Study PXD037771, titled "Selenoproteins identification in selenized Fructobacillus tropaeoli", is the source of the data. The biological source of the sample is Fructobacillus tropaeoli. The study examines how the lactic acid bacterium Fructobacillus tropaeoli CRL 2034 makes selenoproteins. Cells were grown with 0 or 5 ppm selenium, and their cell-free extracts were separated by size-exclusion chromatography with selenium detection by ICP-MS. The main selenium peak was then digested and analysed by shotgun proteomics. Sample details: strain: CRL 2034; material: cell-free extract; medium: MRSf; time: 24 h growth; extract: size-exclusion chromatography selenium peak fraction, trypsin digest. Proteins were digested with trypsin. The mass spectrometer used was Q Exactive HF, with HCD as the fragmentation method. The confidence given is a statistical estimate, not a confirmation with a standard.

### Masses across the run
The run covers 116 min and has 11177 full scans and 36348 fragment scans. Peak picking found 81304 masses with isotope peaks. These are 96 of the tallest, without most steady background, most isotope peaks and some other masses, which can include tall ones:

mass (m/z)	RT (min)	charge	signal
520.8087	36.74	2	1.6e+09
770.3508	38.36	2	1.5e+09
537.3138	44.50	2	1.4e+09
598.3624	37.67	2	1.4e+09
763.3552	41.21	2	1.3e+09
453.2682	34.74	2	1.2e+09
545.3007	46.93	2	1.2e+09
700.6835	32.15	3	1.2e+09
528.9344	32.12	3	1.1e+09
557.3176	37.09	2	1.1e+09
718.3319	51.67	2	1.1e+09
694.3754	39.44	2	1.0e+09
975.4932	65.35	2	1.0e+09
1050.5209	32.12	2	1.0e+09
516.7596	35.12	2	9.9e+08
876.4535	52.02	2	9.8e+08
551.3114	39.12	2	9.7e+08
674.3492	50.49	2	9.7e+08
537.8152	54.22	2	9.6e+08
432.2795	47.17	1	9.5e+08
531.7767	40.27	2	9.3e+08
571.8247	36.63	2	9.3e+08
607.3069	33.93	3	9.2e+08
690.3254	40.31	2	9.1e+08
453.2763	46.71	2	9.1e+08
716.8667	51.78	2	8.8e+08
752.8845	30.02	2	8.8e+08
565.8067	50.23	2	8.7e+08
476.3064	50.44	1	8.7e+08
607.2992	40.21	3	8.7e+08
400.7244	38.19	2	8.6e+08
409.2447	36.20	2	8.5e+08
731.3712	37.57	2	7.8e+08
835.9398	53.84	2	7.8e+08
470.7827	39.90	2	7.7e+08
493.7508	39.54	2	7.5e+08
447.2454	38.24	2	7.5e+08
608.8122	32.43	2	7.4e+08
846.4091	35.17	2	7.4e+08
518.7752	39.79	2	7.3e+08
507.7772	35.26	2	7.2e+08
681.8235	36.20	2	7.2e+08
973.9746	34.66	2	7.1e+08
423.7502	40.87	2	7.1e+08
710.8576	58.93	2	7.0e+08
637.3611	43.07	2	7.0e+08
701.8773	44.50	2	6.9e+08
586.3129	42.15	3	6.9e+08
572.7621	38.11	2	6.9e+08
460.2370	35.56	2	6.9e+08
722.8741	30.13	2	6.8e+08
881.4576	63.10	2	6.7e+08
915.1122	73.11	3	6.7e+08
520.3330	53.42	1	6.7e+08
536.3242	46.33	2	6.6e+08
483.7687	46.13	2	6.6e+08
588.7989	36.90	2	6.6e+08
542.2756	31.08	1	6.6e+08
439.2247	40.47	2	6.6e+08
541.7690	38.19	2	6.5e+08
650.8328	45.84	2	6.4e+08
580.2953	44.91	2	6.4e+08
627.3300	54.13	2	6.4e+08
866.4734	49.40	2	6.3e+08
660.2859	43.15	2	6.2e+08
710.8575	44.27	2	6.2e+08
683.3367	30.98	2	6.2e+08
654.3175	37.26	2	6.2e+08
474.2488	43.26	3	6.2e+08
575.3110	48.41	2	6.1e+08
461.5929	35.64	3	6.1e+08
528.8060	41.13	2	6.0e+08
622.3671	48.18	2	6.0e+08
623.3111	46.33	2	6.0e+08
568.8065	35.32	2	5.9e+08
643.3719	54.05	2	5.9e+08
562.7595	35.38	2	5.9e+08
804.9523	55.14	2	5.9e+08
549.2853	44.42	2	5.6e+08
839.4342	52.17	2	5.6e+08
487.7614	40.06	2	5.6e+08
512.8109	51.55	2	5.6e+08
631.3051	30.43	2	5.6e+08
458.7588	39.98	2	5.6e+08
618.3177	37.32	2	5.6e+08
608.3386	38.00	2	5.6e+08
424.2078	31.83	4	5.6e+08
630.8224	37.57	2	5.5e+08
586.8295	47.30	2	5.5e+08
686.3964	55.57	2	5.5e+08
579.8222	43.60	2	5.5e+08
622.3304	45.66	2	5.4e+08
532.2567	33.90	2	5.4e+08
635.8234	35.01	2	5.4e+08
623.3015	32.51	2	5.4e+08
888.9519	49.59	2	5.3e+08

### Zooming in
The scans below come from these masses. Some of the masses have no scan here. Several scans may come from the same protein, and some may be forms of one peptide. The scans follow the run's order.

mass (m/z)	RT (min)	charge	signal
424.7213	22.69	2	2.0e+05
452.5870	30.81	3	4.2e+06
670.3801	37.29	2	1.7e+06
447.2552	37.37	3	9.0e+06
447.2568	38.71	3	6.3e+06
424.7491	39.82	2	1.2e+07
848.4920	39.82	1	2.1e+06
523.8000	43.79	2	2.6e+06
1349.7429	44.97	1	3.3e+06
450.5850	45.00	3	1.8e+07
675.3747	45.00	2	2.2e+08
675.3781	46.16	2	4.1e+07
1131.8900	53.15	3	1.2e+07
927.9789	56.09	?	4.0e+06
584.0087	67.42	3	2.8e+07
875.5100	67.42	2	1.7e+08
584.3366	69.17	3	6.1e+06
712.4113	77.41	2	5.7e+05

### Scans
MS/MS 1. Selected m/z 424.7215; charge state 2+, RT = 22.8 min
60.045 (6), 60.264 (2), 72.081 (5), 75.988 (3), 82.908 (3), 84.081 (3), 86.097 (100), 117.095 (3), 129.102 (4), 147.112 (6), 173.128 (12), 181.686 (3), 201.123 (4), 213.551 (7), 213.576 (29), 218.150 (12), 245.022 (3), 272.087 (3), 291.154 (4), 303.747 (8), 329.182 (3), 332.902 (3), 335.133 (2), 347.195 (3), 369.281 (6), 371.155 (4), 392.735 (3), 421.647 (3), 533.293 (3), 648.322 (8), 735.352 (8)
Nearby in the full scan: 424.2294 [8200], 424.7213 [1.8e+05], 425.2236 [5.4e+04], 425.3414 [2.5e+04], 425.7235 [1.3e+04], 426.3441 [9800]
Peak annotations: Imm-L/I = 86.097, a2 = 173.128, y2 = 218.150, y7 = 735.352, y6 = 648.322, y1 = 147.112, Imm-S = 60.045, Imm-V = 72.081, b2 = 201.123, y1-H2O = 129.102, y3-H2O = 329.182, y3 = 347.195, y5 = 533.293, Imm-K-NH3 = 84.081
Putative IDs:
- LSDSVEAK (secure)

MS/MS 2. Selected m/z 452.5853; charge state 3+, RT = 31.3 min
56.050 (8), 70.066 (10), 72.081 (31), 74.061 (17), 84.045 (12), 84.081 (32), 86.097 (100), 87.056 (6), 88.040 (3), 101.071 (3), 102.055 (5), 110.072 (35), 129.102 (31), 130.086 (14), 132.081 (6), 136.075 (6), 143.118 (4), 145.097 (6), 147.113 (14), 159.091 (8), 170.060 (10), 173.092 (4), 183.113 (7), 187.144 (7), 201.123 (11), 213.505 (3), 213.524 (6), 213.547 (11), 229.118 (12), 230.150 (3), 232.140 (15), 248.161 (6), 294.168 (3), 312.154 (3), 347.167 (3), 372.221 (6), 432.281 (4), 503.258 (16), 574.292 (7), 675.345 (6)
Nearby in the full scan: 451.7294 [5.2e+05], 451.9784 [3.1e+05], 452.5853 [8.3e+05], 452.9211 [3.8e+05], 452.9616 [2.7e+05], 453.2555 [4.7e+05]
Peak annotations: Imm-L/I = 86.097, Imm-H = 110.072, Imm-K-NH3 = 84.081, y1-H2O = 129.102, y1²⁺ = 74.061, y1 = 147.113, y1-NH3 = 130.086, Imm-P = 70.066, int TA-CO = 145.097, y2 = 248.161, int TA = 173.092, y4 = 432.281, y2-H2O = 230.150, b2 = 294.168
Putative IDs:
- HRPTAM[Oxidation]TIALTK (probable)

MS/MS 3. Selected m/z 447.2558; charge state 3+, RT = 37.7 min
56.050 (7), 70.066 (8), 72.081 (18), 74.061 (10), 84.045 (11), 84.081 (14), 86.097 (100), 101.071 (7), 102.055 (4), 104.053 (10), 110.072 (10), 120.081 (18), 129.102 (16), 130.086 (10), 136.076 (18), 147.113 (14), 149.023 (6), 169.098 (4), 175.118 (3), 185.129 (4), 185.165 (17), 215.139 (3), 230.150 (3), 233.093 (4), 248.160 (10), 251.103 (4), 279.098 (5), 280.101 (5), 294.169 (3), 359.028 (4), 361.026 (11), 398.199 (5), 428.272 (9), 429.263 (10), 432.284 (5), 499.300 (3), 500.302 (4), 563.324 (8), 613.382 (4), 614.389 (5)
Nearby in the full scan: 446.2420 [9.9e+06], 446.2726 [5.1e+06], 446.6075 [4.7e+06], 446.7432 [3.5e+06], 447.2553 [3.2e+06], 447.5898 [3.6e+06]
Compared with scan 2, this peptide measures about 15.99 Da lighter. Recurring here: that scan's b2, y1, y1²⁺, y2 and y4.
Peak annotations: Imm-L/I = 86.097, y1-H2O = 129.102, y1 = 147.113, Imm-K-NH3 = 84.081, y1-NH3 = 130.086, y1²⁺ = 74.061, Imm-M = 104.053, y2 = 248.160, Imm-H = 110.072, Imm-P = 70.066, y4 = 432.284, b7²⁺ = 398.199, int IA = 185.129, y2-H2O = 230.150, int TI = 215.139, b2 = 294.169
Putative IDs:
- HRPTAMTIALTK (probable)

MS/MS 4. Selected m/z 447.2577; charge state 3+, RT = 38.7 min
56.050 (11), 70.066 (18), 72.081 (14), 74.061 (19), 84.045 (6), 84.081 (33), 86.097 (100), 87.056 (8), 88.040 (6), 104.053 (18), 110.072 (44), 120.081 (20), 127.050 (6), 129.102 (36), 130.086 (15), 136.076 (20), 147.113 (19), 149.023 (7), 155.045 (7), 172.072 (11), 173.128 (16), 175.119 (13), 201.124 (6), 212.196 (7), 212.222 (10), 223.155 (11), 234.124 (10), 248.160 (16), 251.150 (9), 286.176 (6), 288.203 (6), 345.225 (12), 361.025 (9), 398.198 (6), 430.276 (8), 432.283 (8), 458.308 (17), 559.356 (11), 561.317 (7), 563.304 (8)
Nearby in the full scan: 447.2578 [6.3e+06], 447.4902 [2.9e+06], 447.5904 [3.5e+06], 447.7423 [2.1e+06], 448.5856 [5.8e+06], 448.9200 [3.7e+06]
Same precursor as scan 3. The peaks in common include scan 3's b7²⁺, y1, y1²⁺, y2 and y4.
Peak annotations: Imm-L/I = 86.097, Imm-H = 110.072, y1-H2O = 129.102, Imm-K-NH3 = 84.081, y1 = 147.113, y1²⁺ = 74.061, Imm-M = 104.053, Imm-P = 70.066, y2 = 248.160, y1-NH3 = 130.086, b5 = 563.304, y4 = 432.283, b7²⁺ = 398.198, int TIA = 286.176
Putative IDs:
- HRPTAMTIALTK (probable)

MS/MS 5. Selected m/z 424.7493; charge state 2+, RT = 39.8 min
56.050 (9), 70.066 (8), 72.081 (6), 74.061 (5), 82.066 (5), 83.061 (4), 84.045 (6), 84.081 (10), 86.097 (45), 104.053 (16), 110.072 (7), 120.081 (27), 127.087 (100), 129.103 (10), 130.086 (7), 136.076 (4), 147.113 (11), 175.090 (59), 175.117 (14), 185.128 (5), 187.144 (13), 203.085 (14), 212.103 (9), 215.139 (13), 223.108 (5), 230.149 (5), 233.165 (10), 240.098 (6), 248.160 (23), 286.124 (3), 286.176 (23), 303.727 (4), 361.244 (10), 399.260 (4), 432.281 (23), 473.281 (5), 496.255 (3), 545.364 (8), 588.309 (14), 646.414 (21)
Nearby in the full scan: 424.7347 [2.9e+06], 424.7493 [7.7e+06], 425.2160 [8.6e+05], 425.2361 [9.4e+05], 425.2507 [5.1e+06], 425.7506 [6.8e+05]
Relative to scan 3, this peptide measures about 491.26 Da lighter. The peaks in common include that scan's y1, y2 and y4.
Peak annotations: a2 = 175.090, Imm-L/I = 86.097, int TIA = 286.176, y2 = 248.160, y4 = 432.281, y6 = 646.414, Imm-M = 104.053, b2 = 203.085, int TI = 215.139, int TI-CO = 187.144, y1 = 147.113, y1-H2O = 129.103, y3 = 361.244, Imm-K-NH3 = 84.081, y5 = 545.364, y1-NH3 = 130.086, y2-H2O = 230.149, int IA = 185.128, Imm-T = 74.061, int TIAL = 399.260, b3-H2O = 286.124
Putative IDs:
- AMTIALTK (secure)

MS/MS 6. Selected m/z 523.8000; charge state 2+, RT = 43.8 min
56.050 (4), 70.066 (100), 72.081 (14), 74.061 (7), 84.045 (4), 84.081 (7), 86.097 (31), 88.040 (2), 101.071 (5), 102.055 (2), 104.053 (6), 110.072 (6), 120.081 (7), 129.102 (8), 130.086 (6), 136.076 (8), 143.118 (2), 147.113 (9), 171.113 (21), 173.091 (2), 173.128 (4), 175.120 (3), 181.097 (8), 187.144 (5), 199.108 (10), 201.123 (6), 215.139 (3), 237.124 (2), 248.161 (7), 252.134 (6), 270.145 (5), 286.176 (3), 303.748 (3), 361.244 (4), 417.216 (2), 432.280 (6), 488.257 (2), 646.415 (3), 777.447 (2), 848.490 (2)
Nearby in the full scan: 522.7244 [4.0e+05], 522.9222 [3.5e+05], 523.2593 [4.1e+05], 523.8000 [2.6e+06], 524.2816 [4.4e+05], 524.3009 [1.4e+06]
Compared with scan 5, this peptide measures about 198.10 Da heavier. Recurring here: scan 5's y1, y2, y3, y4 and y6.
Peak annotations: Imm-P = 70.066, Imm-L/I = 86.097, a2 = 171.113, b2 = 199.108, y1 = 147.113, y1-H2O = 129.102, b2-H2O = 181.097, Imm-K-NH3 = 84.081, Imm-T = 74.061, y2 = 248.161, y4 = 432.280, b3-H2O = 252.134, y1-NH3 = 130.086, Imm-M = 104.053, int TI-CO = 187.144, b3 = 270.145, y3 = 361.244, int TI = 215.139, int TIA = 286.176, y6 = 646.415, y8 = 848.490, y7 = 777.447, int TA = 173.091, int AMTI = 417.216
Putative IDs:
- PTAMTIALTK (secure)

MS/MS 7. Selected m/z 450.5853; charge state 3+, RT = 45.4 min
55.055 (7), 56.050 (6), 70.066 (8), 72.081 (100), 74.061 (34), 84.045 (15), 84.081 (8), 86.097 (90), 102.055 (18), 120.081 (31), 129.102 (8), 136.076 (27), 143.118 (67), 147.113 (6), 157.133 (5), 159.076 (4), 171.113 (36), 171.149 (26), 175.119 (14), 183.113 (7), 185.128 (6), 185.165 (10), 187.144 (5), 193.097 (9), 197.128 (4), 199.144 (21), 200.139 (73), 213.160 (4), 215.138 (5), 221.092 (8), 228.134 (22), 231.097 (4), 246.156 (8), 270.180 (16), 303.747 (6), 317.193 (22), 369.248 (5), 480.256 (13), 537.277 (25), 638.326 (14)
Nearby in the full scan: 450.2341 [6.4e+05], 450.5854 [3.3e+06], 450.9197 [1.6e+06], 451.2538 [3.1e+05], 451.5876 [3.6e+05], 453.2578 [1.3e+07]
Peak annotations: Imm-V = 72.081, Imm-L/I = 86.097, a2 = 143.118, b2 = 171.113, Imm-T = 74.061, Imm-Y = 136.076, int VV-CO = 171.149, y5 = 537.277, y3 = 317.193, int VV = 199.144, Imm-E = 102.055, b3 = 270.180, Imm-E-H2O = 84.045, y1 = 175.119, y6 = 638.326, y4 = 480.256, int VL-CO = 185.165, int GY-CO = 193.097, int GY = 221.092, y2 = 246.156, b4 = 369.248, int LT = 215.138, int LT-CO = 187.144, int LT-H2O = 197.128, int TG = 159.076, int VL = 213.160, int TE = 231.097
Putative IDs:
- AVVVLTETGYAAR (secure)

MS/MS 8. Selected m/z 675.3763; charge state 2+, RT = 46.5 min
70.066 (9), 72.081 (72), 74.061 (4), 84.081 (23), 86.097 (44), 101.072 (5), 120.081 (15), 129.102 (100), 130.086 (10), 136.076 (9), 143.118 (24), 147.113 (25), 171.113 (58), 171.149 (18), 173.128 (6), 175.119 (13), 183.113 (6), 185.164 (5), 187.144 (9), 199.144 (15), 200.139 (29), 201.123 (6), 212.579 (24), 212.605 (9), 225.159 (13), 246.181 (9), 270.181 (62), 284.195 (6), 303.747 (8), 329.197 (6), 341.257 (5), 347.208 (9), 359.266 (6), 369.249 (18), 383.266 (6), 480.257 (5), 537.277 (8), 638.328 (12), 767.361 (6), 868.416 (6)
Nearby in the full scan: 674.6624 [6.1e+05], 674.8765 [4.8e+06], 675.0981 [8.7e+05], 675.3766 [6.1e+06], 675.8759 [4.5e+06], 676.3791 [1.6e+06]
Same neutral mass as scan 7, in a different charge state. Recurring here: that scan's b2, b3, b4, y1, y4, y5 and y6.
Peak annotations: Imm-V = 72.081, b3 = 270.181, b2 = 171.113, Imm-L/I = 86.097, a2 = 143.118, int VV-CO = 171.149, b4 = 369.249, int VV = 199.144, y1 = 175.119, y6 = 638.328, Imm-Y = 136.076, y5 = 537.277, y7 = 767.361, y8 = 868.416, a4 = 341.257, y4 = 480.257, Imm-T = 74.061
Putative IDs:
- AVVVLTETGYAAR (secure)

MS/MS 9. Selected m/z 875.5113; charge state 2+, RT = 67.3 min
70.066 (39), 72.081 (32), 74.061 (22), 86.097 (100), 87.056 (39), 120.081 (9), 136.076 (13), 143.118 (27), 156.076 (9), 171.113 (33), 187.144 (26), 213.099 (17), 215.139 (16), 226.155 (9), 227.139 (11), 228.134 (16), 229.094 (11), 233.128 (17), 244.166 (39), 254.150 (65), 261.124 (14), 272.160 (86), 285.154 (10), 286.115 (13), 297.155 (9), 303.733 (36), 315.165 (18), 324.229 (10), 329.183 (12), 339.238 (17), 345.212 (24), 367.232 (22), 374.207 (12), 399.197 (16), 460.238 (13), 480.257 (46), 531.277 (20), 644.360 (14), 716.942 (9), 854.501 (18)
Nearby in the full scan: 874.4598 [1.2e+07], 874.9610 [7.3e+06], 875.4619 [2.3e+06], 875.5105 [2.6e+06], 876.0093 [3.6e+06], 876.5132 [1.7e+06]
Peak annotations: Imm-L/I = 86.097, b3 = 272.160, b3-H2O = 254.150, Imm-N = 87.056, Imm-P = 70.066, y2 = 244.166, b2 = 171.113, a2 = 143.118, int LT-CO = 187.144, y3 = 345.212, Imm-T = 74.061, b4-H2O = 367.232, y5 = 531.277, y8 = 854.501, int LN = 228.134, int LNNG = 399.197, int LT = 215.139, y6 = 644.360, y4 = 460.238, int NNG = 286.115, int TLN = 329.183, int NN = 229.094, y2-NH3 = 227.139, int ILP = 324.229, int NGI = 285.154, y2-H2O = 226.155
Putative IDs:
- GLTLNNGILPILADTPK (secure)

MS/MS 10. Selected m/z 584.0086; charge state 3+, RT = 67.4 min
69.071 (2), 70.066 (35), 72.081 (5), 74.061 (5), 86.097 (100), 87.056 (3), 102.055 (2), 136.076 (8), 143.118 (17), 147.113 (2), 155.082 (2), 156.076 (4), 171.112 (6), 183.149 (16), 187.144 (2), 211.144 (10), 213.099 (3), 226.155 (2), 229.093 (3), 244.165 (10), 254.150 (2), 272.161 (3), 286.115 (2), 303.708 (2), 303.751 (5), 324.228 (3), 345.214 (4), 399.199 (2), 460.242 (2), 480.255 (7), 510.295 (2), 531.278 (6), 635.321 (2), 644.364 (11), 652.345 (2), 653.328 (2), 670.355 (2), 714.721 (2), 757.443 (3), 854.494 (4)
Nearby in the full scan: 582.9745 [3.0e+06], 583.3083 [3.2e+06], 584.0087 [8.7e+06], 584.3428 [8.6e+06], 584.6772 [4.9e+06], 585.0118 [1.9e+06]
The same neutral mass as scan 9, at another charge and at about the same time. The peaks in common include that scan's b2, b3, y2, y3, y4, y5, y6 and y8.
Peak annotations: Imm-L/I = 86.097, Imm-P = 70.066, a2 = 143.118, int LP-CO = 183.149, y6 = 644.364, y2 = 244.165, int LP = 211.144, b2 = 171.112, y5 = 531.278, y1²⁺ = 74.061, y3 = 345.214, y8 = 854.494, b3 = 272.161, int ILP = 324.228, int NN = 229.093, y7 = 757.443, Imm-N = 87.056, int NNG = 286.115, int LNNG = 399.199, b7-H2O = 652.345, y4 = 460.242, b3-H2O = 254.150, y1 = 147.113, b7 = 670.355, y2-H2O = 226.155, int PILAD = 510.295, b7-NH3 = 653.328
Putative IDs:
- GLTLNNGILPILADTPK (secure)

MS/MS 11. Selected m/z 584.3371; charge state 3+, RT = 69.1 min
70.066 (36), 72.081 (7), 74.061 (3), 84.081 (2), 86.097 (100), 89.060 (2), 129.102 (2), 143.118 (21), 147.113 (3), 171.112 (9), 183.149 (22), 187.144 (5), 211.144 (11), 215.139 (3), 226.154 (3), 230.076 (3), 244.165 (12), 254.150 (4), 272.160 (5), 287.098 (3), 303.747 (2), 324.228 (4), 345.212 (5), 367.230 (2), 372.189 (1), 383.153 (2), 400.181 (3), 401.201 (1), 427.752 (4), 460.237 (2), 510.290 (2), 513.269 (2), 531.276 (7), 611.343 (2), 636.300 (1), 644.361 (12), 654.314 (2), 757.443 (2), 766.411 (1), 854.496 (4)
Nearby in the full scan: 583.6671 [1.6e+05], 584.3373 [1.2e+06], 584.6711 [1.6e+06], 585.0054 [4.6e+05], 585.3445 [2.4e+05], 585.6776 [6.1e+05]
Compared with scan 9, the neutral mass is about 0.98 Da heavier. Shared peaks include that scan's b2, b3, y2, y3, y4, y5, y6 and y8.
Peak annotations: Imm-L/I = 86.097, Imm-P = 70.066, int LP-CO = 183.149, a2 = 143.118, y2 = 244.165, y6 = 644.361, int LP = 211.144, b2 = 171.112, y5 = 531.276, y3 = 345.212, b3 = 272.160, int LT-CO = 187.144, y8 = 854.496, y8²⁺ = 427.752, b3-H2O = 254.150, int ILP = 324.228, int LT = 215.139, y1²⁺ = 74.061, int NN[Deamidated]G = 287.098, int LNN[Deamidated]G = 400.181, int NN[Deamidated] = 230.076, y1 = 147.113, y2-H2O = 226.154, y1-H2O = 129.102, y7 = 757.443, b4-H2O = 367.230, Imm-K-NH3 = 84.081, int PILAD = 510.290, y4 = 460.237, b7-NH3 = 654.314, y5-H2O = 513.269, int LADT = 401.201, b8-H2O = 766.411
Putative IDs:
- GLTLNN[Deamidated]GILPILADTPK (favoured)
- GLTLN[Deamidated]NGILPILADTPK (outside chance)
Localization is not certain.

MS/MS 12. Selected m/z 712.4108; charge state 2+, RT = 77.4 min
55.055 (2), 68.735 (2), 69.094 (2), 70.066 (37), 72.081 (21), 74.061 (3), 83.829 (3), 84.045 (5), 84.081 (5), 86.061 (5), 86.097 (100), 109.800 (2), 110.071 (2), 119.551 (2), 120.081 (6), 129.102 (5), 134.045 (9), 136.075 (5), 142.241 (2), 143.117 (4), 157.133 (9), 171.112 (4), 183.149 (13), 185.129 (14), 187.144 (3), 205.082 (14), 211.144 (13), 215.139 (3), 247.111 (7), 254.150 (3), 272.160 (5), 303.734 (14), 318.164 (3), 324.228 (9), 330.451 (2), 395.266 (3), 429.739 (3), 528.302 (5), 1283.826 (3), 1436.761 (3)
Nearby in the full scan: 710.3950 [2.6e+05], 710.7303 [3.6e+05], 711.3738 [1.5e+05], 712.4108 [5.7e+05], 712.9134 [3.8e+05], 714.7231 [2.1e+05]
Compared with scan 10, the neutral mass is about 326.20 Da lighter. Recurring here: that scan's b2 and b3. Shifted by that mass: scan 10's y4 to 134.045 (y1 here), y5 to 205.082 (y2 here), y6 to 318.164 (y3 here), y8 to 528.302 (y5 here).
Peak annotations: Imm-L/I = 86.097, Imm-P = 70.066, y2 = 205.082, int LA = 185.129, int LP-CO = 183.149, int LP = 211.144, y1 = 134.045, int ILP = 324.228, int LA-CO = 157.133, b3 = 272.160, y5 = 528.302, b2 = 171.112, a2 = 143.117, b3-H2O = 254.150, int PILA = 395.266, int LT = 215.139, int LT-CO = 187.144, Imm-T = 74.061, y3 = 318.164
Putative IDs:
- GLTLNNGILPILAD (favoured)

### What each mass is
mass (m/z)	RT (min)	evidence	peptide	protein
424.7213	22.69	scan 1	LSDSVEAK	Pyruvate kinase (A0A3F3GXP2)
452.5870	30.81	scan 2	HRPTAM[Oxidation]TIALTK	Pyruvate kinase (A0A3F3GXP2)
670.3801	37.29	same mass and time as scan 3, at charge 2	HRPTAMTIALTK	Pyruvate kinase (A0A3F3GXP2)
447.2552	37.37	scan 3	HRPTAMTIALTK	Pyruvate kinase (A0A3F3GXP2)
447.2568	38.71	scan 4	HRPTAMTIALTK	Pyruvate kinase (A0A3F3GXP2)
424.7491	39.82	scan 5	AMTIALTK	Pyruvate kinase (A0A3F3GXP2)
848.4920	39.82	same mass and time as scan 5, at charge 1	AMTIALTK	Pyruvate kinase (A0A3F3GXP2)
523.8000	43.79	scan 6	PTAMTIALTK	Pyruvate kinase (A0A3F3GXP2)
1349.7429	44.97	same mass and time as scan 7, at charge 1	AVVVLTETGYAAR	Pyruvate kinase (A0A3F3GXP2)
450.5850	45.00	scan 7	AVVVLTETGYAAR	Pyruvate kinase (A0A3F3GXP2)
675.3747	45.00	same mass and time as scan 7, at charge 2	AVVVLTETGYAAR	Pyruvate kinase (A0A3F3GXP2)
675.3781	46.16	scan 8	AVVVLTETGYAAR	Pyruvate kinase (A0A3F3GXP2)
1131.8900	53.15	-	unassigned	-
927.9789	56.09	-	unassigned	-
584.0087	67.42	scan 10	GLTLNNGILPILADTPK	Pyruvate kinase (A0A3F3GXP2)
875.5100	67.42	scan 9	GLTLNNGILPILADTPK	Pyruvate kinase (A0A3F3GXP2)
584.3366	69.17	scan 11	GLTLNN[Deamidated]GILPILADTPK (site uncertain)	Pyruvate kinase (A0A3F3GXP2)
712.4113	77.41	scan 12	GLTLNNGILPILAD (uncertain)	Pyruvate kinase (A0A3F3GXP2), if the peptide is right

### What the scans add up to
- Scans 1, 2, 3, 4, 5, 6, 7, 8, 9, 10 and 11: 6 peptides of Pyruvate kinase (FTRO_0020520, A0A3F3GXP2). These scans cover residues 366-386, 391-402 and 409-425 of its 472 residues. Scan 12 may belong here too.